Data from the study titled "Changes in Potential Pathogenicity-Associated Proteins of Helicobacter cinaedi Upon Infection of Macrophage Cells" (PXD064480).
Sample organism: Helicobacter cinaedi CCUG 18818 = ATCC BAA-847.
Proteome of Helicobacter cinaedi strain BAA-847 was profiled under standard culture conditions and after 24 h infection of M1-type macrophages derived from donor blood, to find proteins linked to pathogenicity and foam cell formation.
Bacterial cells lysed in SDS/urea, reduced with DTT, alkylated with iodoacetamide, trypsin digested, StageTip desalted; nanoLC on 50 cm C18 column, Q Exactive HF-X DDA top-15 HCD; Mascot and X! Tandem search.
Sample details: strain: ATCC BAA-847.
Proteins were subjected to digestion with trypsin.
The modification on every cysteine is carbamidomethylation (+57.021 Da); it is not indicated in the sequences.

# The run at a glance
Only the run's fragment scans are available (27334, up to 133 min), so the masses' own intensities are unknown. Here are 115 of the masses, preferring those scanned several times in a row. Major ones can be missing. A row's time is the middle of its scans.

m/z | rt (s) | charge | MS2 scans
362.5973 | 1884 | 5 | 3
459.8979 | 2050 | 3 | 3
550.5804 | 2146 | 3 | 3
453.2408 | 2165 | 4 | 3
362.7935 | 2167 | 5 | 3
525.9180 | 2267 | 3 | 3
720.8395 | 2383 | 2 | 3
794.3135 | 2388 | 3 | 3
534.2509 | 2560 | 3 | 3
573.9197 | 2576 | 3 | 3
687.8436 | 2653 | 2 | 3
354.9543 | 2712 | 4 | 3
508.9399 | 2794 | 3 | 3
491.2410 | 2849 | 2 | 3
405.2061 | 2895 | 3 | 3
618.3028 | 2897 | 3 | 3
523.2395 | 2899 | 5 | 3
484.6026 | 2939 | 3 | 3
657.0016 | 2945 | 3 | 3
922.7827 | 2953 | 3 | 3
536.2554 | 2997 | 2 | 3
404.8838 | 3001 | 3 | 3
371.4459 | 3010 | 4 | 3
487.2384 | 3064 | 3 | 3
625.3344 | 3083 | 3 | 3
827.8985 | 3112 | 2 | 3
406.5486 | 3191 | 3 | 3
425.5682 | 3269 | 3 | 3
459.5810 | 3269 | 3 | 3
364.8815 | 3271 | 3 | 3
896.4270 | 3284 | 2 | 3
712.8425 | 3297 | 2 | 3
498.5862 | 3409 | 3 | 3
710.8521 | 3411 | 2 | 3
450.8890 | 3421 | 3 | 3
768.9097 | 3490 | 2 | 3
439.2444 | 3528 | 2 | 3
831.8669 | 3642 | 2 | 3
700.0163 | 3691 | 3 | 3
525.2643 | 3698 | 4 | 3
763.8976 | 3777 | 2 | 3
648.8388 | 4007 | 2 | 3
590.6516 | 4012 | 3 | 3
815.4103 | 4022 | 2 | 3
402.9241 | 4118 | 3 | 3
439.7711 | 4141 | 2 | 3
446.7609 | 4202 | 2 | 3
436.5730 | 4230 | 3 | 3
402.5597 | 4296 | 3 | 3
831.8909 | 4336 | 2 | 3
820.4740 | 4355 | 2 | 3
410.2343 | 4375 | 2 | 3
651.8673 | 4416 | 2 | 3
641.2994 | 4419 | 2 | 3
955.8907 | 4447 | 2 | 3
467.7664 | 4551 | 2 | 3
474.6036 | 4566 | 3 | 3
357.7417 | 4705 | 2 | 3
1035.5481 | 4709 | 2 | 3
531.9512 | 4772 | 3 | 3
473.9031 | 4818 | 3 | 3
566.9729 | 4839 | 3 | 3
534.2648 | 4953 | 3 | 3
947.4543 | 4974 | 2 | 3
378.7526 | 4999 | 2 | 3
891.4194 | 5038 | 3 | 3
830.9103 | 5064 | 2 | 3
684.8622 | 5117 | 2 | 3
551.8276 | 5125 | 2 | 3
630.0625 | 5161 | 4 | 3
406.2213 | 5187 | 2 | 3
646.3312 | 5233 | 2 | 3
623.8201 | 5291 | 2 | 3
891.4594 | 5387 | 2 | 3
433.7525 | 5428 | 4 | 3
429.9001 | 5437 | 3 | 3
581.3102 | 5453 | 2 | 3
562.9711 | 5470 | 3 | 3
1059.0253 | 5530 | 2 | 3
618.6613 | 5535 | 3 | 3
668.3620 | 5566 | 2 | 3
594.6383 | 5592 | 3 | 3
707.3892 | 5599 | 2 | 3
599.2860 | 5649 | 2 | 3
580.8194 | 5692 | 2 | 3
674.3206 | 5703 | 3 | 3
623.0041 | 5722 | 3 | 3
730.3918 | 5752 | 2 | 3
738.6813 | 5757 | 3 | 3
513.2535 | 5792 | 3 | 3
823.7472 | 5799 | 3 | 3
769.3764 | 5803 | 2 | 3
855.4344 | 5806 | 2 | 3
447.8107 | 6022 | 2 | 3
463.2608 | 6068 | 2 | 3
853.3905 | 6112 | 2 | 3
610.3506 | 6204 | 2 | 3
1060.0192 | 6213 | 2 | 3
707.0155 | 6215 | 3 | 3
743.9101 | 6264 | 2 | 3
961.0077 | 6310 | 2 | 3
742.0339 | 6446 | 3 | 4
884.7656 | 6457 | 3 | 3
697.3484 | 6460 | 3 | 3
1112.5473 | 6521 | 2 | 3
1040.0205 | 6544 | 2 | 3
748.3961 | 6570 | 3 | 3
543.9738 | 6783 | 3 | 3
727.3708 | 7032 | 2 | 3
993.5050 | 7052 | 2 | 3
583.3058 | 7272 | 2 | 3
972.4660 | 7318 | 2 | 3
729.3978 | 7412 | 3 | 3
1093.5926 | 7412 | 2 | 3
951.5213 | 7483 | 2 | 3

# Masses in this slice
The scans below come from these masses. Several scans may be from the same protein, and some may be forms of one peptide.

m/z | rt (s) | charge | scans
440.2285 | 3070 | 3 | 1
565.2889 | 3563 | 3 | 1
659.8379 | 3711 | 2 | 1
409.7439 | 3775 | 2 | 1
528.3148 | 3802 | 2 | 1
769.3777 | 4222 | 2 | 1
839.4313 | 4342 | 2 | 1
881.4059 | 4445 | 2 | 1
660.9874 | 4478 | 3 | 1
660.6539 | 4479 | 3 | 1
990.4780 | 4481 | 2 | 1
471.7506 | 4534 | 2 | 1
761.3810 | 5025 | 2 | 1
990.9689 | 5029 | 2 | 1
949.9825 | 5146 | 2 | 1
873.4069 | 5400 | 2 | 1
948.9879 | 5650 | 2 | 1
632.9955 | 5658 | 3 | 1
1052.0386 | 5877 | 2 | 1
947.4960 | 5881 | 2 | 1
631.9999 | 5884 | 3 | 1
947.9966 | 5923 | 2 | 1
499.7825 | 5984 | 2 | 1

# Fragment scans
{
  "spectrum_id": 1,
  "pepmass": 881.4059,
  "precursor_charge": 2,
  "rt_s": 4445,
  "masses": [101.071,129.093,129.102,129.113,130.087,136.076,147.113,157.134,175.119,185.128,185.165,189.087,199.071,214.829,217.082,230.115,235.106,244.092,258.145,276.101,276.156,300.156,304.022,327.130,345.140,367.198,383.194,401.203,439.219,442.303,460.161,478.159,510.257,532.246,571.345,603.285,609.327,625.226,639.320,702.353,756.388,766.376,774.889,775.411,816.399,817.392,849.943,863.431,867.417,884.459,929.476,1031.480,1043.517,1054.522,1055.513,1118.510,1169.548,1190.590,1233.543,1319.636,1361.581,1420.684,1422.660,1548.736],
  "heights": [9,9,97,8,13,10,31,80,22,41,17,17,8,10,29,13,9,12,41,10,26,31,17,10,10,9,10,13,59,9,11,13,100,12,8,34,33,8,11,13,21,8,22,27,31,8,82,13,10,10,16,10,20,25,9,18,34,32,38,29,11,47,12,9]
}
Peak identities: y1 +K at 147.113, y2 +E at 276.156, y3 +Y at 439.219, y4 +A at 510.257, y5 +V at 609.327, y6 +F at 756.388, y7 +Q at 884.459, y8 +M[Oxidation] at 1031.480, y9 +S at 1118.510, y10 +D at 1233.543, b2 +AL at 185.128, b3 +D at 300.156, b4 +T at 401.203, y1-H2O at 129.102, y1-NH3 at 130.087, y2-H2O at 258.145, y7-NH3 at 867.417, y9-CH4SO at 1054.522, y10-CH4SO at 1169.548, b4-H2O at 383.194, b13-CH4SO at 1422.660, a2 at 157.134, internal-DT-CO at 189.087, internal-DT-H2O at 199.071, internal-DT at 217.082, internal-TQ at 230.115, internal-AY at 235.106, internal-QD at 244.092, internal-M[Oxidation]Q at 276.101, internal-DTQ-H2O at 327.130, internal-DTQ at 345.140, internal-QDSM[Oxidation] at 478.159, Imm-Q at 101.071, Imm-Y at 136.076
Best match: ALDTQDSM[Oxidation]QFVAYEK (prob. 99%)
From: LUD domain-containing protein (HCBAA847_0304, A0AAI8MKY9)
Probable second peptide in the scan: VLKTEFNLNVAGGQDR, charge 2, m/z 880.97; its peaks: y1 at 175.119, b4 at 442.303, y5 at 532.246, b5 at 571.345, y6 at 603.285, y7 at 702.353, y8 at 816.399, y9 at 929.476, y10 at 1043.517, y11 at 1190.590, y12 at 1319.636, y13 at 1420.684

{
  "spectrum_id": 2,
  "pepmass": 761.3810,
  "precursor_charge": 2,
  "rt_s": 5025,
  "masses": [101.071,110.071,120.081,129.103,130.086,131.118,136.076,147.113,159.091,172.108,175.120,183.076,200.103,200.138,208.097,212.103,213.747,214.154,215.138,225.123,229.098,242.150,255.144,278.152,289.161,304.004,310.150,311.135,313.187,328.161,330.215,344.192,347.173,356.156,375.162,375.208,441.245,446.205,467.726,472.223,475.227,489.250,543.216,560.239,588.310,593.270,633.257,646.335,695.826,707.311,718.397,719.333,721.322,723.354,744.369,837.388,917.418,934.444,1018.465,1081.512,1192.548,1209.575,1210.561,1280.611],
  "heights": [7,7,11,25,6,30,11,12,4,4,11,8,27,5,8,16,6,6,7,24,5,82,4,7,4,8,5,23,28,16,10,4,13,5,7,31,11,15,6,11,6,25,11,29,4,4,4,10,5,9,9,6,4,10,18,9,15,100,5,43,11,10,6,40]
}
Peak identities: y1 +K at 147.113, y2 +M at 278.152, y3 +P at 375.208, y4 +N at 489.250, y6 +YA at 723.354, y7 +N at 837.388, y8 +P at 934.444, y8^2+ at 467.726, y9 +F at 1081.512, y10 +Q at 1209.575, y11 +A at 1280.611, b2 +IQ at 242.150, b3 +A at 313.187, b4 +Q at 441.245, b5 +F at 588.310, y1-H2O at 129.103, y1-NH3 at 130.086, y4-NH3 at 472.223, y8-NH3 at 917.418, y10-NH3 at 1192.548, b2-NH3 at 225.123, a2 at 214.154, internal-QA-CO at 172.108, internal-QA at 200.103, internal-PN at 212.103, internal-PM at 229.098, internal-QAQ at 328.161, internal-AQF at 347.173, internal-PNYA at 446.205, internal-QAQF at 475.227, Imm-Q at 101.071, Imm-F at 120.081, Imm-Y at 136.076
Best match: IQAQFPNYANPMK (prob. 99%)
From: LUD domain-containing protein (HCBAA847_0304, A0AAI8MKY9)

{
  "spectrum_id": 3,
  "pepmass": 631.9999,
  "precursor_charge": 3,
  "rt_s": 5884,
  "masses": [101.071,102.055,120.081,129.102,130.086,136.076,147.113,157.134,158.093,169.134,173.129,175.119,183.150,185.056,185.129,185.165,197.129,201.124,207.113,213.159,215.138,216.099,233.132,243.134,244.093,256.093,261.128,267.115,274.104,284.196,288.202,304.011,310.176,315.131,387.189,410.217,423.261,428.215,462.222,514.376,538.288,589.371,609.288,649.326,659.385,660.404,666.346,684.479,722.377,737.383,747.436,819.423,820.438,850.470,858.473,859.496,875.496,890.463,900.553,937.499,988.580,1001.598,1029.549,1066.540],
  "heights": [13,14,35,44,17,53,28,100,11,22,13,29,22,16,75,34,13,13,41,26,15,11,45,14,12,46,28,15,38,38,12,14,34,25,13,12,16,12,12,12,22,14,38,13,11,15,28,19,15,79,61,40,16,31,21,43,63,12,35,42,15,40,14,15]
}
Peak identities: y1 +K at 147.113, y2 +Y at 310.176, y3 +I at 423.261, y4 +D at 538.288, y5 +Q at 666.346, y6 +A at 737.383, y7 +L at 850.470, y8 +S at 937.499, y9 +E at 1066.540, b2 +AI at 185.129, b3 +V at 284.196, y1-H2O at 129.102, y1-NH3 at 130.086, y5-NH3 at 649.326, a2 at 157.134, internal-AQD at 315.131, internal-LAQD at 428.215, Imm-Q at 101.071, Imm-E at 102.055, Imm-Y at 136.076
Best match: AIVIESSQESLAQDIYK (prob. 99%)
From: LUD domain-containing protein (HCBAA847_0304, A0AAI8MKY9)

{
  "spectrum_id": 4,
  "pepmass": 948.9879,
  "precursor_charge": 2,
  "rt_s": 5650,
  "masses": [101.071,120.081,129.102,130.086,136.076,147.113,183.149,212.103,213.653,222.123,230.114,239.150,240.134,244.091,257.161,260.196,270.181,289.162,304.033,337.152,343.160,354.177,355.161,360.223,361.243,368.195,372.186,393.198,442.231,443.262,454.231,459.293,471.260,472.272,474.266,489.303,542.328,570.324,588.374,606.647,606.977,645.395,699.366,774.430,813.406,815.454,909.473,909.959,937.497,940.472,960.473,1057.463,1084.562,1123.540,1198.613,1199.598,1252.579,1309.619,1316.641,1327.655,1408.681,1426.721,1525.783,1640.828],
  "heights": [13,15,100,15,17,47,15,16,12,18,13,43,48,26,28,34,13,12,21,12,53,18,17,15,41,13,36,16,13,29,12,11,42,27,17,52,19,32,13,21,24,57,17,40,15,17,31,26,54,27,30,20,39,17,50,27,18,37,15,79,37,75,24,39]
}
Peak identities: y1 +K at 147.113, y2 +L at 260.196, y3 +T at 361.243, y4 +Q at 489.303, y5 +V at 588.374, y6 +G at 645.395, y7 +E at 774.430, y8 +Y at 937.497, y9 +F at 1084.562, y10 +N at 1198.613, y11 +E at 1327.655, y12 +V at 1426.721, y13 +V at 1525.783, y14 +D at 1640.828, b2 +KQ at 257.161, b3 +D at 372.186, b4 +V at 471.260, b5 +V at 570.324, b6 +E at 699.366, b7 +N at 813.406, b8 +F at 960.473, b9 +Y at 1123.540, b10 +E at 1252.579, b11 +G at 1309.619, b12 +V at 1408.681, y1-H2O at 129.102, y1-NH3 at 130.086, y4-NH3 at 472.272, b2-H2O at 239.150, b2-NH3 at 240.134, b3-H2O at 354.177, b3-NH3 at 355.161, b4-NH3 at 454.231, a4 at 443.262, a5 at 542.328, prec-NH3^2+ at 940.472, internal-QT-H2O at 212.103, internal-QT at 230.114, internal-QD at 244.091, internal-QDV at 343.160, internal-QDVV at 442.231, Imm-Q at 101.071, Imm-F at 120.081, Imm-Y at 136.076
Best match: KQDVVENFYEGVQTLK (prob. 99%)
From: LUD domain-containing protein (HCBAA847_0304, A0AAI8MKY9)

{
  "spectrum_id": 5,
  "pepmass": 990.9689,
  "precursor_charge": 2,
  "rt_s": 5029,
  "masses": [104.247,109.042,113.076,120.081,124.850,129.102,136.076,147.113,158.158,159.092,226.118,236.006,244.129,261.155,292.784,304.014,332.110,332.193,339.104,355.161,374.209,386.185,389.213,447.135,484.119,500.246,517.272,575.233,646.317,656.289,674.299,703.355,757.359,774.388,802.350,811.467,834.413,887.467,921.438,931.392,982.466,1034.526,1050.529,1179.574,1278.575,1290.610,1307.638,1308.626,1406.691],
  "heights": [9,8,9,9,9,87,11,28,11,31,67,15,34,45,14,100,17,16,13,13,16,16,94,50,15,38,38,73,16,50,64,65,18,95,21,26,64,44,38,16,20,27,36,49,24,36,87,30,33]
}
Peak identities: y1 +K at 147.113, y2 +N at 261.155, y3 +A at 332.193, y4 +G at 389.213, y5 +Q at 517.272, y6 +W at 703.355, y7 +A at 774.388, y8 +I at 887.467, y9 +Y at 1050.529, y10 +E at 1179.574, y11 +Q at 1307.638, y12 +V at 1406.691, b3 +TN[Deamidated]D at 332.110, b4 +D at 447.135, b5 +K at 575.233, b6 +V at 674.299, b7 +Q at 802.350, b8 +E at 931.392, b11 +YIA at 1278.575, y1-H2O at 129.102, y2-NH3 at 244.129, y5-NH3 at 500.246, y7-NH3 at 757.359, y11-NH3 at 1290.610, b6-H2O at 656.289, prec-NH3^2+ at 982.466, Imm-Y at 136.076, Imm-W at 159.092
Best match: TN[Deamidated]DDKVQEYIAWQGANK (prob. 95%)
From: LUD domain-containing protein (HCBAA847_0304, A0AAI8MKY9)

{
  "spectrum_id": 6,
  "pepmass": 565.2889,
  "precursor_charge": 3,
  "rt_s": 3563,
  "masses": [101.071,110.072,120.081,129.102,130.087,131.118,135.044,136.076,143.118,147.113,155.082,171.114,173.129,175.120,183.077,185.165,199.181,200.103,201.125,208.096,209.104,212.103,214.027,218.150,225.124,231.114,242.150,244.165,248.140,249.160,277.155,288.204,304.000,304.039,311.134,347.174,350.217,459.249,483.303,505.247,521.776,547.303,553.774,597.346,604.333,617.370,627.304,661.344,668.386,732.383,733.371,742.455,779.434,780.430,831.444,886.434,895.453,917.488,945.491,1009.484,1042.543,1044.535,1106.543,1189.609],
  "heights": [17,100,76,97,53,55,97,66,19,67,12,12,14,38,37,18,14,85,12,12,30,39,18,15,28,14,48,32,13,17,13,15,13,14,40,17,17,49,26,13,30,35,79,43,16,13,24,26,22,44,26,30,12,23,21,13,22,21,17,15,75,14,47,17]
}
Compared with scan 2, this peptide measures about 172.10 Da heavier. Recurring here: scan 2's b2. Shifted by that mass: scan 2's y3 to 547.303 (y4 here), y4 to 661.344 (y5 here), y6 to 895.453 (y7 here), y7 to 1009.484 (y8 here), y8 to 1106.543 (y9 here).
Peak identities: y1 +R at 175.120, y4 +PM[Oxidation]K at 547.303, y5 +N at 661.344, y6 +A at 732.383, y7 +Y at 895.453, y8 +N at 1009.484, y8^2+ at 505.247, y9 +P at 1106.543, y9^2+ at 553.774, y10^2+ +F at 627.304, b2 +IQ at 242.150, y4-CH4SO at 483.303, y5-CH4SO at 597.346, y6-CH4SO at 668.386, y7-CH4SO at 831.444, y8-CH4SO at 945.491, y9-CH4SO at 1042.543, y9-CH4SO^2+ at 521.776, y10-CH4SO at 1189.609, b2-NH3 at 225.124, internal-AQF at 347.174, Imm-Q at 101.071, Imm-F at 120.081, Imm-Y at 136.076
Best match: IQAQFPNYANPM[Oxidation]KR (prob. 99%)
From: LUD domain-containing protein (HCBAA847_0304, A0AAI8MKY9)

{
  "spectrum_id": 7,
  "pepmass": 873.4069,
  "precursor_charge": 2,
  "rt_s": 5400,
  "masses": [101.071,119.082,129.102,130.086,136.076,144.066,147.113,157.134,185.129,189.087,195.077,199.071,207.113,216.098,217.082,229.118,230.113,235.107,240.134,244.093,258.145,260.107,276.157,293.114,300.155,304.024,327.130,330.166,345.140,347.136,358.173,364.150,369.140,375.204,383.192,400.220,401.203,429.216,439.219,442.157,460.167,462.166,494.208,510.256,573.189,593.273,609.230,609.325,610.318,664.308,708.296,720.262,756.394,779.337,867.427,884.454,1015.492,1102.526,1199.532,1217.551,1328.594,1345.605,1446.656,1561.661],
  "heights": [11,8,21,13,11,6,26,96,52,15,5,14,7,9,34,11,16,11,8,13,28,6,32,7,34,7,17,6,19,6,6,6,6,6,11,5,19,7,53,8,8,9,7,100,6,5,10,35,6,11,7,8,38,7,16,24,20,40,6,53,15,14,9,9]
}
Relative to scan 1, this peptide measures about 16.00 Da lighter. Recurring here: scan 1's b4, y1, y2, y3, y4, y5, y6 and y7. Shifted by that mass: that scan's y8 to 1015.492, y9 to 1102.526, y10 to 1217.551.
Peak identities: y1 +K at 147.113, y2 +E at 276.157, y3 +Y at 439.219, y4 +A at 510.256, y5 +V at 609.325, y6 +F at 756.394, y7 +Q at 884.454, y8 +M at 1015.492, y9 +S at 1102.526, y10 +D at 1217.551, y11 +Q at 1345.605, y12 +T at 1446.656, b2 +AL at 185.129, b3 +D at 300.155, b4 +T at 401.203, y1-H2O at 129.102, y1-NH3 at 130.086, y2-H2O at 258.145, y7-NH3 at 867.427, y10-H2O at 1199.532, y11-NH3 at 1328.594, y11-H2O^2+ at 664.308, b4-H2O at 383.192, a2 at 157.134, internal-DT-CO at 189.087, internal-DT-H2O at 199.071, internal-AY-CO at 207.113, internal-QD-CO at 216.098, internal-DT at 217.082, internal-LD at 229.118, internal-TQ at 230.113, internal-AY at 235.107, internal-QD at 244.093, internal-MQ at 260.107, internal-YE at 293.114, internal-DTQ-H2O at 327.130, internal-LDT at 330.166, internal-DTQ at 345.140, internal-SMQ at 347.136, internal-AYE at 364.150, internal-QFV at 375.204, internal-DTQD at 460.167, internal-QDSM at 462.166, internal-SMQF at 494.208, Imm-Q at 101.071, Imm-Y at 136.076
Best match: ALDTQDSMQFVAYEK (prob. 99%)
From: LUD domain-containing protein (HCBAA847_0304, A0AAI8MKY9)

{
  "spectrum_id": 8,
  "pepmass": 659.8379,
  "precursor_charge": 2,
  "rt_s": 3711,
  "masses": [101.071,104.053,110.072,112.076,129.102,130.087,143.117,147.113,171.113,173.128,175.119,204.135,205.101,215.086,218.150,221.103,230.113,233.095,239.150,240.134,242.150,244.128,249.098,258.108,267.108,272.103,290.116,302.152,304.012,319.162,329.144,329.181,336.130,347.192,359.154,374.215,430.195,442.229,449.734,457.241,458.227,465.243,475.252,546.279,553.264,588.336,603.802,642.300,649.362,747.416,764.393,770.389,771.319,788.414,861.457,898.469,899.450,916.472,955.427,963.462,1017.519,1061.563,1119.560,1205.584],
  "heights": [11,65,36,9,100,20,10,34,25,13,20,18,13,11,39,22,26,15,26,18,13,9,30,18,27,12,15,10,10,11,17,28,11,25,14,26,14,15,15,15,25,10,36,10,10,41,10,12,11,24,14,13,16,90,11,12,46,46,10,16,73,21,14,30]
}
Peak identities: y1 +K at 147.113, y2 +A at 218.150, y3 +E at 347.192, y4 +Q at 475.252, y5 +L at 588.336, y7 +EA at 788.414, y8 +Q at 916.472, y9 +T at 1017.519, y11 +GM at 1205.584, b2 +LG at 171.113, b3 +M at 302.152, y1-H2O at 129.102, y1-NH3 at 130.087, y3-H2O at 329.181, y4-H2O at 457.241, y4-NH3 at 458.227, y8-H2O at 898.469, y8-NH3 at 899.450, y8-H2O^2+ at 449.734, a2 at 143.117, internal-MT-CO at 205.101, internal-MT-H2O at 215.086, internal-TQ at 230.113, internal-MT at 233.095, internal-LQ at 242.150, internal-QE at 258.108, internal-GMT at 290.116, internal-QEA at 329.144, internal-TQE at 359.154, internal-TQEA at 430.195, internal-QEAL at 442.229, Imm-Q at 101.071, Imm-M at 104.053
Best match: LGMTQEALQEAK (prob. 99%)
From: Flagellar protein FliS (HCCG_02003, A0ABN0BD49)

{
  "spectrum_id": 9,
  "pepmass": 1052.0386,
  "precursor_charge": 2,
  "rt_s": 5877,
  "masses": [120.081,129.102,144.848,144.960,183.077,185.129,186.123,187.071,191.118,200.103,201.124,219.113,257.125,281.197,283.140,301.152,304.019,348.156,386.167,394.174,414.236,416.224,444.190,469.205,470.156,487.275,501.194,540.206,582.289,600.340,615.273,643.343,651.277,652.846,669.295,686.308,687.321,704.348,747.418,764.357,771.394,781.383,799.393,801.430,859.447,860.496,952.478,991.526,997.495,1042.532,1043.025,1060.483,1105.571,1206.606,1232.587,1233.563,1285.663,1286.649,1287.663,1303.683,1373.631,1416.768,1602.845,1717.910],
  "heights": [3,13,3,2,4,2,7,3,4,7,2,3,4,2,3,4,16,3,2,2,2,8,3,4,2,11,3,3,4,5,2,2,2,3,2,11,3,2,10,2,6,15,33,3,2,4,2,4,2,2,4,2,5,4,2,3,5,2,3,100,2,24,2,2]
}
Peak identities: y4 at 416.224, y6 +IA at 600.340, y7 +F at 747.418, y8 +I at 860.496, y9 +M at 991.526, y10 +N at 1105.571, y12 +PT at 1303.683, y13 +L at 1416.768, y15^2+ +GK at 801.430, b2 +AQ at 200.103, b3 +G at 257.125, b4 +E at 386.167, b5 +N[Deamidated] at 501.194, b7 +GK at 686.308, b8 +L at 799.393, b10 +PT at 997.495, y12-H2O at 1285.663, y12-NH3 at 1286.649, y12-H2O^2+ at 643.343, b2-NH3 at 183.077, b6-H2O at 540.206, b8-H2O at 781.383, a8 at 771.394, prec-H2O^2+ at 1042.532, prec-NH3^2+ at 1043.025, internal-IA at 185.129, internal-GK at 186.123, internal-GE at 187.071, internal-N[Deamidated]GK at 301.152, internal-N[Deamidated]GKL at 414.236, internal-PTNM at 444.190, Imm-F at 120.081, y12-NH3 M+1 at 1287.663
Best match: AQGEN[Deamidated]GKLPTNMIFIAGPSR selected as M+1 (prob. 90%)
From: LUD domain-containing protein (HCBAA847_0304, A0AAI8MKY9)

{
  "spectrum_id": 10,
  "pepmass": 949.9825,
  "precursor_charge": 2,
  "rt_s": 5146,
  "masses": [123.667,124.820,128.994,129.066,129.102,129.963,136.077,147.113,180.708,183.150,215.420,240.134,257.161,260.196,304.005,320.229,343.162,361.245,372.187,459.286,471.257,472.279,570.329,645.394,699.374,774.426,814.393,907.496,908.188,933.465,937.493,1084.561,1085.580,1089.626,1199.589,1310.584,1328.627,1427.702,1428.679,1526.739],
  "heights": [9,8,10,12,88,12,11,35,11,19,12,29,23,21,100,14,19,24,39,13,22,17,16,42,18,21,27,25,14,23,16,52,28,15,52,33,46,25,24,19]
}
Peak identities: y1 +K at 147.113, y2 +L at 260.196, y3 +T at 361.245, y6 +GVQ at 645.394, y7 +E at 774.426, y8 +Y at 937.493, y9 +F at 1084.561, y10 +N[Deamidated] at 1199.589, y11 +E at 1328.627, y12 +V at 1427.702, b2 +KQ at 257.161, b3 +D at 372.187, b4 +V at 471.257, b5 +V at 570.329, b6 +E at 699.374, b7 +N[Deamidated] at 814.393, b11 at 1310.584, y1-H2O at 129.102, y4-NH3 at 472.279, b2-NH3 at 240.134, internal-QDV at 343.162, Imm-Y at 136.077
Best match: KQDVVEN[Deamidated]FYEGVQTLK selected as M+1 (prob. 90%)
From: LUD domain-containing protein (HCBAA847_0304, A0AAI8MKY9)

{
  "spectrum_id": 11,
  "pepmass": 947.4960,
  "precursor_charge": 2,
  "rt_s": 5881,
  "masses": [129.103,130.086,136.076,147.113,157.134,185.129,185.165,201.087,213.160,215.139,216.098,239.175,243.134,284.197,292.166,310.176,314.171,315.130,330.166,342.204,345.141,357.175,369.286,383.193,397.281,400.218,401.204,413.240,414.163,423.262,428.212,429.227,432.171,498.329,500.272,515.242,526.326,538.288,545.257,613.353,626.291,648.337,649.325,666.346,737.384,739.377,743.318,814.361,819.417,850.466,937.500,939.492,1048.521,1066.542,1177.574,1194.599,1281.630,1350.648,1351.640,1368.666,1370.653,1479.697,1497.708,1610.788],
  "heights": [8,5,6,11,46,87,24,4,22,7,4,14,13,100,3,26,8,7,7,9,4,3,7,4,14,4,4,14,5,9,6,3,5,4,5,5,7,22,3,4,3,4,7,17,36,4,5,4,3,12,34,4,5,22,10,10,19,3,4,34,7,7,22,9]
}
The same neutral mass as scan 3, in a different charge state and at about the same time. Recurring here: scan 3's y2, y3, y4, y5, y6, y7, y8 and y9.
Peak identities: y1 +K at 147.113, y2 +Y at 310.176, y3 +I at 423.262, y4 +D at 538.288, y5 +Q at 666.346, y6 +A at 737.384, y7 +L at 850.466, y8 +S at 937.500, y9 +E at 1066.542, y10 +Q at 1194.599, y11 +S at 1281.630, y12 +S at 1368.666, y13 +E at 1497.708, y14 +I at 1610.788, b2 +AI at 185.129, b3 +V at 284.197, b4 +I at 397.281, b5 +E at 526.326, b6 +S at 613.353, y1-H2O at 129.103, y1-NH3 at 130.086, y2-H2O at 292.166, y5-H2O at 648.337, y5-NH3 at 649.325, y10-NH3 at 1177.574, y12-H2O at 1350.648, y12-NH3 at 1351.640, y13-H2O at 1479.697, a2 at 157.134, a4 at 369.286, a5 at 498.329, internal-IV-CO at 185.165, internal-IV at 213.160, internal-IE-CO at 215.139, internal-SQ at 216.098, internal-IE at 243.134, internal-AQD at 315.130, internal-IES at 330.166, internal-VIE at 342.204, internal-SQE at 345.141, internal-QDI at 357.175, internal-SLAQ at 400.218, internal-ESLA at 401.204, internal-LAQD at 428.212, internal-ESSQ at 432.171, Imm-Y at 136.076
Best match: AIVIESSQESLAQDIYK (prob. 99%)
From: LUD domain-containing protein (HCBAA847_0304, A0AAI8MKY9)

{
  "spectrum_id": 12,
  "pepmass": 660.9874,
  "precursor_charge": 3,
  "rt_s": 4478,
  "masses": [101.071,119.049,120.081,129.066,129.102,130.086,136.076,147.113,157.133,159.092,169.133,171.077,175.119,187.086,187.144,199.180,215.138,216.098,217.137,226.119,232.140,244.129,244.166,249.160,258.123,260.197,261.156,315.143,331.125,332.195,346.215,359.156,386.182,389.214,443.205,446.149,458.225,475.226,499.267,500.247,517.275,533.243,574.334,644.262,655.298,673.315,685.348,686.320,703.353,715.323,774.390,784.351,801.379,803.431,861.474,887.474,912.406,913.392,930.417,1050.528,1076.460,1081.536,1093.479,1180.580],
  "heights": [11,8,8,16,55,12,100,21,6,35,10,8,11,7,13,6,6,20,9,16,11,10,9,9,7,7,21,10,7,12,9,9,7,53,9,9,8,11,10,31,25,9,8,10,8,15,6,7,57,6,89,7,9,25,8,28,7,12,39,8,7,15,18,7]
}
Peak identities: y1 +K at 147.113, y2 +N at 261.156, y3 +A at 332.195, y4 +G at 389.214, y5 +Q at 517.275, y6 +W at 703.353, y7 +A at 774.390, y8 +I at 887.474, y9 +Y at 1050.528, b2 +TN at 216.098, b3 +D at 331.125, b4 +D at 446.149, b6 +KV at 673.315, b7 +Q at 801.379, b8 +E at 930.417, b9 +Y at 1093.479, y1-H2O at 129.102, y1-NH3 at 130.086, y2-NH3 at 244.129, y5-NH3 at 500.247, y6-NH3 at 686.320, b7-NH3 at 784.351, b8-H2O at 912.406, b8-NH3 at 913.392, b9-NH3 at 1076.460, internal-GA at 129.066, internal-AW at 258.123, internal-WQ at 315.143, internal-DDK at 359.156, internal-AWQ at 386.182, internal-AWQG at 443.205, internal-DDKV at 458.225, internal-IAWQ at 499.267, Imm-Q at 101.071, Imm-Y at 136.076, Imm-W at 159.092
Best match: TNDDKVQEYIAWQGANK selected as M+1 (prob. 99%)
From: LUD domain-containing protein (HCBAA847_0304, A0AAI8MKY9)

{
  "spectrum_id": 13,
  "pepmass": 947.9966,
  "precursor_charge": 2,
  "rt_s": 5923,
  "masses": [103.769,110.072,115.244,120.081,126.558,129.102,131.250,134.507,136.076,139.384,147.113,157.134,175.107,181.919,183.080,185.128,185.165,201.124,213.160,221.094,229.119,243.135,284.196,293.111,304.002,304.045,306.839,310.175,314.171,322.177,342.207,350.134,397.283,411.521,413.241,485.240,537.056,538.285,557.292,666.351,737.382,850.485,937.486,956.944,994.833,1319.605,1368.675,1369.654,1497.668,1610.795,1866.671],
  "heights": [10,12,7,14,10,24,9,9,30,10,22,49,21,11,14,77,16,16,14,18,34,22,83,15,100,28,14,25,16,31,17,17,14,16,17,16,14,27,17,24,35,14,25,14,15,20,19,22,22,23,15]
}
Peak identities: y1 +K at 147.113, y2 +Y at 310.175, y4 +DI at 538.285, y5 +Q at 666.351, y6 +A at 737.382, y8 +SL at 937.486, y12 at 1368.675, y14 +IE at 1610.795, b2 +AI at 185.128, b3 +V at 284.196, b4 +I at 397.283, y1-H2O at 129.102, a2 at 157.134, Imm-Y at 136.076
Best match: AIVIESSQESLAQDIYK selected as M+1 (prob. 99%)
From: LUD domain-containing protein (HCBAA847_0304, A0AAI8MKY9)

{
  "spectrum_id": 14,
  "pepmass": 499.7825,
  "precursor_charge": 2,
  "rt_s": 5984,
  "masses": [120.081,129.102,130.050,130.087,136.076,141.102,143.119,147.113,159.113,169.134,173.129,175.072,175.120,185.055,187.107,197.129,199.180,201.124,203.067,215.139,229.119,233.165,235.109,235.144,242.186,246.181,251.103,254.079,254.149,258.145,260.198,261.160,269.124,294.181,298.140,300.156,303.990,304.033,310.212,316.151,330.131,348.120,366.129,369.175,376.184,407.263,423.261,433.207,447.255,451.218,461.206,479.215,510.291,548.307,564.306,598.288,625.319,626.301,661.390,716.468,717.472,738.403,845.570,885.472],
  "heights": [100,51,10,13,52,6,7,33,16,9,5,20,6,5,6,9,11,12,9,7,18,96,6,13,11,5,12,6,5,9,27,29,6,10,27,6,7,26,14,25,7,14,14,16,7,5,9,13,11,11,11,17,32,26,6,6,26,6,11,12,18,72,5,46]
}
Peak identities: y1 +K at 147.113, y2 +L at 260.198, y3 +Y at 423.261, y4 +S at 510.291, y5 +D at 625.319, y6 +L at 738.403, y7 +F at 885.472, b2 +IF at 261.160, y1-H2O at 129.102, y1-NH3 at 130.087, y2-H2O at 242.186, a2 at 233.165, internal-DS-CO at 175.072, internal-DS-H2O at 185.055, internal-LD-CO at 201.124, internal-DS at 203.067, internal-LD at 229.119, internal-SY at 251.103, internal-LDS-H2O at 298.140, internal-LDS at 316.151, internal-DSY-H2O at 348.120, internal-DSY at 366.129, internal-FLD at 376.184, internal-LDSY at 479.215, Imm-F at 120.081, Imm-Y at 136.076
Best match: IFLDSYLK (prob. 99%)
From: Flagellar protein FliS (HCCG_02003, A0ABN0BD49)

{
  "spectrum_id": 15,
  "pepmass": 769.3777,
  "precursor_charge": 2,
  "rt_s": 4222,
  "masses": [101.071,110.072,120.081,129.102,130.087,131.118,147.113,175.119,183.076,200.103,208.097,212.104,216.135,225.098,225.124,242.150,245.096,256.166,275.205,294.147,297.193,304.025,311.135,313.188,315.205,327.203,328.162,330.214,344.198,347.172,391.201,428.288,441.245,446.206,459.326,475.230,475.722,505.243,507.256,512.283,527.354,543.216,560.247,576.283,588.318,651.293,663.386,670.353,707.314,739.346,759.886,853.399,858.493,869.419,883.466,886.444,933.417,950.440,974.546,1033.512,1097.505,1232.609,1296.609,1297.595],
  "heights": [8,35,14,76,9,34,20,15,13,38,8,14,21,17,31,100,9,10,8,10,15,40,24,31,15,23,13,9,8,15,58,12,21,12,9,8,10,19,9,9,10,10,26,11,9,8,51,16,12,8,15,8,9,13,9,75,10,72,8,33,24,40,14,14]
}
Relative to scan 2, the neutral mass is about 15.99 Da heavier. Shared peaks include scan 2's b2, b3, b4, b5 and y1. Shifted by that mass: that scan's y2 to 294.147, y3 to 391.201, y4 to 505.243, y6 to 739.346, y7 to 853.399.
Peak identities: y1 +K at 147.113, y2 +M[Oxidation] at 294.147, y3 +P at 391.201, y4 +N at 505.243, y5 +A at 576.283, y6 +Y at 739.346, y7 +N at 853.399, y8 +P at 950.440, y8^2+ at 475.722, y9 +F at 1097.505, y11 +AQ at 1296.609, b2 +IQ at 242.150, b3 +A at 313.188, b4 +Q at 441.245, b5 +F at 588.318, b9 at 1033.512, y1-H2O at 129.102, y1-NH3 at 130.087, y3-CH4SO at 327.203, y5-CH4SO at 512.283, y8-CH4SO at 886.444, y8-NH3 at 933.417, y11-CH4SO at 1232.609, b2-NH3 at 225.124, internal-QAQ at 328.162, internal-AQF at 347.172, internal-PNYA at 446.206, internal-QAQF at 475.230, internal-PNYAN at 560.247, Imm-Q at 101.071, Imm-F at 120.081
Best match: IQAQFPNYANPM[Oxidation]K (prob. 99%)
From: LUD domain-containing protein (HCBAA847_0304, A0AAI8MKY9)

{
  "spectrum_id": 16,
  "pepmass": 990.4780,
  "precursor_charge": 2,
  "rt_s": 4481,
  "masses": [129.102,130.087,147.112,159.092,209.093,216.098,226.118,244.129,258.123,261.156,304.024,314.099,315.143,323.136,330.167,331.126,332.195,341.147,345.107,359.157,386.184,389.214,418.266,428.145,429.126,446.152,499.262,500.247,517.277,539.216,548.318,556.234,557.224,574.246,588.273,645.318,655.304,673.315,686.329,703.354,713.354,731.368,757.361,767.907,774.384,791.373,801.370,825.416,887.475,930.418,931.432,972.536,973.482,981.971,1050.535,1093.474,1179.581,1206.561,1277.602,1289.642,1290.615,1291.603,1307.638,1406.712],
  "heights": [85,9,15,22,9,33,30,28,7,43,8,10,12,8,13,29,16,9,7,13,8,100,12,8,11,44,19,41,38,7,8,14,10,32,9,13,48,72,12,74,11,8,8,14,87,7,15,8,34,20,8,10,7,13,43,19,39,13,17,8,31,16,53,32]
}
Relative to scan 5, the neutral mass is about 0.98 Da lighter. Recurring here: scan 5's y5, y6, y7, y8, y9, y10, y11 and y12. Shifted by that mass: scan 5's b3 to 331.126, b4 to 446.152, b5 to 574.246, b6 to 673.315, b7 to 801.370.
Peak identities: y1 +K at 147.112, y2 +N at 261.156, y3 +A at 332.195, y4 +G at 389.214, y5 +Q at 517.277, y6 +W at 703.354, y7 +A at 774.384, y8 +I at 887.475, y9 +Y at 1050.535, y10 +E at 1179.581, y11 +Q at 1307.638, y12 +V at 1406.712, y13^2+ +K at 767.907, y14^2+ +D at 825.416, b2 +TN at 216.098, b3 +D at 331.126, b4 +D at 446.152, b5 +K at 574.246, b6 +V at 673.315, b7 +Q at 801.370, b8 +E at 930.418, b9 +Y at 1093.474, b10 +I at 1206.561, b11 +A at 1277.602, y1-H2O at 129.102, y1-NH3 at 130.087, y2-NH3 at 244.129, y5-NH3 at 500.247, y6-NH3 at 686.329, y7-NH3 at 757.361, y11-H2O at 1289.642, y11-NH3 at 1290.615, y11-H2O^2+ at 645.318, y16-NH3^2+ at 931.432, b3-NH3 at 314.099, b4-H2O at 428.145, b4-NH3 at 429.126, b5-H2O at 556.234, b5-NH3 at 557.224, b6-H2O at 655.304, prec-NH3^2+ at 981.971, internal-AW at 258.123, internal-WQ at 315.143, internal-NDD at 345.107, internal-DDK at 359.157, internal-AWQ at 386.184, Imm-W at 159.092
Best match: TNDDKVQEYIAWQGANK (prob. 99%)
From: LUD domain-containing protein (HCBAA847_0304, A0AAI8MKY9)

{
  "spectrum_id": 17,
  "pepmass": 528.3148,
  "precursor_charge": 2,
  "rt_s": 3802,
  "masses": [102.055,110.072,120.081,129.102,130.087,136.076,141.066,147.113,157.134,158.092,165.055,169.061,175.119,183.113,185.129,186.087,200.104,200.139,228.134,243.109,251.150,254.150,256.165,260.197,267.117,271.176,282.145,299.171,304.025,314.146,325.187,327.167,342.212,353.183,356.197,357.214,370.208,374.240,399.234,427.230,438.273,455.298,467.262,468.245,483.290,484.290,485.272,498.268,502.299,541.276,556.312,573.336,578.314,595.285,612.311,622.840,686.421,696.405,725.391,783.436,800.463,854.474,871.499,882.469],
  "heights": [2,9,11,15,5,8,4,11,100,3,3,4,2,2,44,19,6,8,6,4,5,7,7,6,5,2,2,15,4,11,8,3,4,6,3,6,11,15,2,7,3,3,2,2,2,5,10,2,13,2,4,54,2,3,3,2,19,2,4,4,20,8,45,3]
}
Peak identities: y1 +K at 147.113, y2 +L at 260.197, y3 +N at 374.240, y4 +Q at 502.299, y5 +A at 573.336, y6 +I at 686.421, y7 +N at 800.463, y8 +A at 871.499, b2 +AI at 185.129, b3 +A at 256.165, b4 +N at 370.208, b5 +I at 483.290, y1-H2O at 129.102, y1-NH3 at 130.087, y3-NH3 at 357.214, y4-H2O at 484.290, y4-NH3 at 485.272, y5-NH3 at 556.312, y7-NH3 at 783.436, y8-NH3 at 854.474, b4-NH3 at 353.183, a2 at 157.134, a4 at 342.212, a5 at 455.298, internal-AN-CO at 158.092, internal-AN at 186.087, internal-AQ at 200.104, internal-NI-CO at 200.139, internal-NI at 228.134, internal-QN at 243.109, internal-IAN at 299.171, internal-AQN at 314.146, internal-NIAQ at 427.230
Best match: AIANIAQNLK (prob. 99%)
From: Flagellar protein FliS (HCCG_02003, A0ABN0BD49)

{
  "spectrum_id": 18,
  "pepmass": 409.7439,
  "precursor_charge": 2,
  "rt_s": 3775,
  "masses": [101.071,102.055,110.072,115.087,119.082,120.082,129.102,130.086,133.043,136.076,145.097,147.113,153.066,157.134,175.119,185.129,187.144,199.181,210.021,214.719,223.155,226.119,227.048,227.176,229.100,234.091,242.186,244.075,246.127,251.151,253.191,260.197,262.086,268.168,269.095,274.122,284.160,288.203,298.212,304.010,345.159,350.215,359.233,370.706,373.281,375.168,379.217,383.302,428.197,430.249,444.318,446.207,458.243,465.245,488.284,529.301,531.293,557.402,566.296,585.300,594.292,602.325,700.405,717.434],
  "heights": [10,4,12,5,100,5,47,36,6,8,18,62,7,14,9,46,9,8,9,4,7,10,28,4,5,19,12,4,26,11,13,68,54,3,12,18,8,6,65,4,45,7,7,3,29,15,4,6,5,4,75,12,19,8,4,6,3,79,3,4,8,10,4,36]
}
Peak identities: y1 +K at 147.113, y2 +L at 260.197, y3 +L at 373.281, y4 +A at 444.318, y5 +I at 557.402, y6 +C at 717.434, b2 +TC at 262.086, b3 +I at 375.168, b4 +A at 446.207, y1-H2O at 129.102, y1-NH3 at 130.086, y2-H2O at 242.186, y6-NH3 at 700.405, b2-H2O at 244.075, b4-H2O at 428.197, a2 at 234.091, internal-IA-CO at 157.134, internal-IA at 185.129, internal-LL-CO at 199.181, internal-LL at 227.176, internal-CI-CO at 246.127, internal-CI at 274.122, internal-IAL at 298.212, internal-CIA at 345.159, internal-CIAL at 458.243, Imm-C(cam) at 133.043
Best match: TCIALLK (prob. 99%)
From: LUD domain-containing protein (HCBAA847_0304, A0AAI8MKY9)

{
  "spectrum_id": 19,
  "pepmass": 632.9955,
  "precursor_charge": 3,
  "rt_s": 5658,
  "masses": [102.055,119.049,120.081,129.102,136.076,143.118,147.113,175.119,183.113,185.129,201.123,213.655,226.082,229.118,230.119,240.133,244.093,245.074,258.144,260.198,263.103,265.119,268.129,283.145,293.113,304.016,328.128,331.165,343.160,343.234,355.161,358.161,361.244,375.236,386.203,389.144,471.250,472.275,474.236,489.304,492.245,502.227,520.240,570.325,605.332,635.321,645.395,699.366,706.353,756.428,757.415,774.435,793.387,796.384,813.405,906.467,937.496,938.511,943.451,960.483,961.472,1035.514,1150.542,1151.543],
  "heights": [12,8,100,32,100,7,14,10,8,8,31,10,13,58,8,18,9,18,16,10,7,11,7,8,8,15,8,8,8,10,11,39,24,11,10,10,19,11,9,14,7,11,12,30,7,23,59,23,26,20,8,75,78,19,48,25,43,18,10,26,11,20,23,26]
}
The same neutral mass as scan 4, in a different charge state and at about the same time. Recurring here: scan 4's b8, y1, y2, y3, y4, y6, y7 and y8.
Peak identities: y1 +K at 147.113, y2 +L at 260.198, y3 +T at 361.244, y4 +Q at 489.304, y6 +GV at 645.395, y7 +E at 774.435, y8 +Y at 937.496, b4 at 471.250, b5 +V at 570.325, b6 +E at 699.366, b7 +N at 813.405, b8 +F at 960.483, y1-H2O at 129.102, y3-H2O at 343.234, y4-NH3 at 472.275, y7-H2O at 756.428, y7-NH3 at 757.415, b2-NH3 at 240.133, b2-H2O^2+ at 120.081, b3-NH3 at 355.161, b7-NH3 at 796.384, b8-NH3 at 943.451, internal-VE-CO at 201.123, internal-VE at 229.118, internal-QD at 244.093, internal-YE-CO at 265.119, internal-YE at 293.113, internal-QDV at 343.160, internal-GVQT at 386.203, Imm-E at 102.055, Imm-Y at 136.076
Best match: KQDVVENFYEGVQTLK (prob. 99%)
From: LUD domain-containing protein (HCBAA847_0304, A0AAI8MKY9)

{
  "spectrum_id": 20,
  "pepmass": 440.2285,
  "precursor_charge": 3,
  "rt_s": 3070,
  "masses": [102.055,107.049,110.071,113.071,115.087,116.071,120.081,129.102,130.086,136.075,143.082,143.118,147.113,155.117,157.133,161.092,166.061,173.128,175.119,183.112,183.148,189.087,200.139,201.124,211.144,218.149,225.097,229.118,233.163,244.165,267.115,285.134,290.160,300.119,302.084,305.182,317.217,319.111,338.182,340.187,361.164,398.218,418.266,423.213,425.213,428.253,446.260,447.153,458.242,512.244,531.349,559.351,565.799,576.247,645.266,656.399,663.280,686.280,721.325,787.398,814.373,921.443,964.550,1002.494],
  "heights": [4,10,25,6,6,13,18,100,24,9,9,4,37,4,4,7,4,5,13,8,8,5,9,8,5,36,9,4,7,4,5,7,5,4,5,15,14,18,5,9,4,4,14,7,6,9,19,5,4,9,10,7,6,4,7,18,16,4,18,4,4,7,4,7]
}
Peak identities: y1 +K at 147.113, y2 +A at 218.149, y1-H2O at 129.102, y1-NH3 at 130.086, y2-H2O at 200.139, y2-NH3 at 201.124, a2 at 143.118, Imm-E at 102.055
Best match: LGMTQEALQEAK (prob. 60%)
From: Flagellar protein FliS (HCCG_02003, A0ABN0BD49), if the peptide is right

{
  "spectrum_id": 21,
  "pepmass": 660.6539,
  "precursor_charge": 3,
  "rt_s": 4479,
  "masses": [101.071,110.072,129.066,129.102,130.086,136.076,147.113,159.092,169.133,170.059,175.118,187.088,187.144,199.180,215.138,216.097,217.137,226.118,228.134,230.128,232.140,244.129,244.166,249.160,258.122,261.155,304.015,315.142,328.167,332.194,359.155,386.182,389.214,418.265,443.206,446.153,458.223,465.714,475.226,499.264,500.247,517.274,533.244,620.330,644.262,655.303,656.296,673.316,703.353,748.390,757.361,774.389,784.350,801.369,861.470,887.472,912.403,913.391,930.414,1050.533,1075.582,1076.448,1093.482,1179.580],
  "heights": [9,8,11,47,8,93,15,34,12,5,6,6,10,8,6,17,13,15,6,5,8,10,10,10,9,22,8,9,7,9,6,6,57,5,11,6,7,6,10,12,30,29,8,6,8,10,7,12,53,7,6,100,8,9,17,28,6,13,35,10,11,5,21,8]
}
Same neutral mass as scan 16, in a different charge state and at about the same time. Shared peaks include scan 16's y3, y4, y5, y6, y7, y8, y9 and y10.
Peak identities: y1 +K at 147.113, y2 +N at 261.155, y3 +A at 332.194, y4 +G at 389.214, y5 +Q at 517.274, y6 +W at 703.353, y7 +A at 774.389, y8 +I at 887.472, y9 +Y at 1050.533, y10 +E at 1179.580, b2 +TN at 216.097, b4 +DD at 446.153, b6 +KV at 673.316, b7 +Q at 801.369, b8 +E at 930.414, b8^2+ at 465.714, b9 +Y at 1093.482, y1-H2O at 129.102, y1-NH3 at 130.086, y2-NH3 at 244.129, y5-NH3 at 500.247, y7-NH3 at 757.361, b6-H2O at 655.303, b6-NH3 at 656.296, b7-NH3 at 784.350, b8-H2O at 912.403, b8-NH3 at 913.391, b9-NH3 at 1076.448, internal-GA at 129.066, internal-VQ at 228.134, internal-AW-CO at 230.128, internal-AW at 258.122, internal-DDK at 359.155, internal-AWQ at 386.182, internal-AWQG at 443.206, internal-DDKV at 458.223, internal-IAWQ at 499.264, Imm-Q at 101.071, Imm-Y at 136.076, Imm-W at 159.092
Best match: TNDDKVQEYIAWQGANK (prob. 99%)
From: LUD domain-containing protein (HCBAA847_0304, A0AAI8MKY9)

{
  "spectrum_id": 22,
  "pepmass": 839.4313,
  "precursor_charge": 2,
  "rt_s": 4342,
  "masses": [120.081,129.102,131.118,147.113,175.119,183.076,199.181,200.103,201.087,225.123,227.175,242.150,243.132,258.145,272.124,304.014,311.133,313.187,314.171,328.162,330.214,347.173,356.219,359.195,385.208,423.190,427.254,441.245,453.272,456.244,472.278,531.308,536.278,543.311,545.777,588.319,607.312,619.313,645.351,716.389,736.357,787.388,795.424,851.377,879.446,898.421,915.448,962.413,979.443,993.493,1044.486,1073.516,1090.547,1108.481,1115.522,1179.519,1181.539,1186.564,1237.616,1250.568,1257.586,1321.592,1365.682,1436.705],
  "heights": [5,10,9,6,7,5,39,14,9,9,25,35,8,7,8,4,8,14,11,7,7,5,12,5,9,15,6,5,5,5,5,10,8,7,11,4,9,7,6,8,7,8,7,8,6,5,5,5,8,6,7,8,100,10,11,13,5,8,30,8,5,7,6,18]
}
Compared with scan 6, this peptide measures about 16.00 Da lighter. The peaks in common include scan 6's b2 and y1. Moved by the same mass: that scan's y4 to 531.308, y5 to 645.351, y6 to 716.389, y7 to 879.446, y8 to 993.493.
Peak identities: y1 +R at 175.119, y4 +PMK at 531.308, y5 +N at 645.351, y6 +A at 716.389, y7 +Y at 879.446, y8 +N at 993.493, y9 +P at 1090.547, y9^2+ at 545.777, y10 +F at 1237.616, y10^2+ at 619.313, y11 +Q at 1365.682, y12 +A at 1436.705, b2 +IQ at 242.150, b3 +A at 313.187, b4 +Q at 441.245, b5 +F at 588.319, y9-NH3 at 1073.516, b2-NH3 at 225.123, internal-QA at 200.103, internal-QAQ at 328.162, internal-AQF at 347.173, Imm-F at 120.081
Best match: IQAQFPNYANPMKR (prob. 99%)
From: LUD domain-containing protein (HCBAA847_0304, A0AAI8MKY9)
Probable second peptide in the scan: LLEAAAEQDEALM[Oxidation]EK, charge 2, m/z 838.91; its peaks: y1 at 147.113, b2 at 227.175, b3 at 356.219, y3 at 423.190, b4 at 427.254, y4 at 536.278, y5 at 607.312, y6 at 736.357, y7 at 851.377, y8 at 979.443, y9 at 1108.481, y10 at 1179.519, y12 at 1321.592

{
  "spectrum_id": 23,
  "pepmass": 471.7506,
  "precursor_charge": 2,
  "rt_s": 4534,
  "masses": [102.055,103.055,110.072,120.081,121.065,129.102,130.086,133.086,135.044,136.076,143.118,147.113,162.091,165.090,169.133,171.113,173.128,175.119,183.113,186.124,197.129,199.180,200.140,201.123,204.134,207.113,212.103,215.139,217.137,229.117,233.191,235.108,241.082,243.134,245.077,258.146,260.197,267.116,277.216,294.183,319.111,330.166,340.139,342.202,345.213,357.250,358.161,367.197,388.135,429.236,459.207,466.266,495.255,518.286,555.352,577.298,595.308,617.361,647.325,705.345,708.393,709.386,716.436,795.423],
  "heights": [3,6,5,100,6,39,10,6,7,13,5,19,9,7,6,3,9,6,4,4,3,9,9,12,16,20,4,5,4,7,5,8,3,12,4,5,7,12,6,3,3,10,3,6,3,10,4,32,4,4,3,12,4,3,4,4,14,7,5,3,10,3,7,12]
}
Peak identities: y1 +K at 147.113, y2 +G at 204.134, y3 +Y at 367.197, y4 +V at 466.266, y5 +E at 595.308, y6 +I at 708.393, y7 +S at 795.423, b2 +FS at 235.108, y1-H2O at 129.102, y1-NH3 at 130.086, y2-H2O at 186.124, y5-H2O at 577.298, a2 at 207.113, internal-SI-CO at 173.128, internal-SI-H2O at 183.113, internal-SI at 201.123, internal-IE-CO at 215.139, internal-EV at 229.117, internal-IE at 243.134, internal-SIE at 330.166, internal-IEV at 342.202, internal-SIEV at 429.236, Imm-E at 102.055, Imm-F at 120.081, Imm-Y at 136.076
Best match: FSIEVYGK (prob. 99%)
From: Flagellar protein FliS (HCCG_02003, A0ABN0BD49)

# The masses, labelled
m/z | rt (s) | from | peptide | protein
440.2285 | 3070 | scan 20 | LGMTQEALQEAK (uncertain) | Flagellar protein FliS (A0ABN0BD49), if the peptide is right
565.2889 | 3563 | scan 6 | IQAQFPNYANPM[Oxidation]KR | LUD domain-containing protein (A0AAI8MKY9)
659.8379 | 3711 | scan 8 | LGMTQEALQEAK | Flagellar protein FliS (A0ABN0BD49)
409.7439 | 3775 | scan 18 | TCIALLK | LUD domain-containing protein (A0AAI8MKY9)
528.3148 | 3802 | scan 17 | AIANIAQNLK | Flagellar protein FliS (A0ABN0BD49)
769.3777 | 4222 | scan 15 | IQAQFPNYANPM[Oxidation]K | LUD domain-containing protein (A0AAI8MKY9)
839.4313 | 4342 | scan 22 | IQAQFPNYANPMKR | LUD domain-containing protein (A0AAI8MKY9)
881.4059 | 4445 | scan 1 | ALDTQDSM[Oxidation]QFVAYEK | LUD domain-containing protein (A0AAI8MKY9)
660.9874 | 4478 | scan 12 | TNDDKVQEYIAWQGANK selected as M+1 | LUD domain-containing protein (A0AAI8MKY9)
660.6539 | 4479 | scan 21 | TNDDKVQEYIAWQGANK | LUD domain-containing protein (A0AAI8MKY9)
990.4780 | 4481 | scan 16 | TNDDKVQEYIAWQGANK | LUD domain-containing protein (A0AAI8MKY9)
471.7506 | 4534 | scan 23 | FSIEVYGK | Flagellar protein FliS (A0ABN0BD49)
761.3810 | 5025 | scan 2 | IQAQFPNYANPMK | LUD domain-containing protein (A0AAI8MKY9)
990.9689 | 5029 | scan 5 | TN[Deamidated]DDKVQEYIAWQGANK | LUD domain-containing protein (A0AAI8MKY9)
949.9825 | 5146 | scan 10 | KQDVVEN[Deamidated]FYEGVQTLK selected as M+1 | LUD domain-containing protein (A0AAI8MKY9)
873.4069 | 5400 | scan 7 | ALDTQDSMQFVAYEK | LUD domain-containing protein (A0AAI8MKY9)
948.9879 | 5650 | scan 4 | KQDVVENFYEGVQTLK | LUD domain-containing protein (A0AAI8MKY9)
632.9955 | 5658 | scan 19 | KQDVVENFYEGVQTLK | LUD domain-containing protein (A0AAI8MKY9)
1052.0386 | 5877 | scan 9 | AQGEN[Deamidated]GKLPTNMIFIAGPSR selected as M+1 | LUD domain-containing protein (A0AAI8MKY9)
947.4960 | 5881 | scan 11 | AIVIESSQESLAQDIYK | LUD domain-containing protein (A0AAI8MKY9)
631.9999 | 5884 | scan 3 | AIVIESSQESLAQDIYK | LUD domain-containing protein (A0AAI8MKY9)
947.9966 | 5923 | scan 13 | AIVIESSQESLAQDIYK selected as M+1 | LUD domain-containing protein (A0AAI8MKY9)
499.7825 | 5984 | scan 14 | IFLDSYLK | Flagellar protein FliS (A0ABN0BD49)

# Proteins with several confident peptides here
- Scans 1, 2, 3, 4, 5, 6, 7, 9, 10, 11, 12, 13, 15, 16, 18, 19, 21 and 22: 8 peptides of LUD domain-containing protein (HCBAA847_0304, A0AAI8MKY9). These scans cover residues 19-66, 91-105 and 152-194 of its 217 residues.
- Scans 8, 14, 17 and 23: 4 peptides of Flagellar protein FliS (HCCG_02003, A0ABN0BD49). These scans cover residues 96-115, 196-203 and 305-314 of its 429 residues. Scan 20 may belong here too.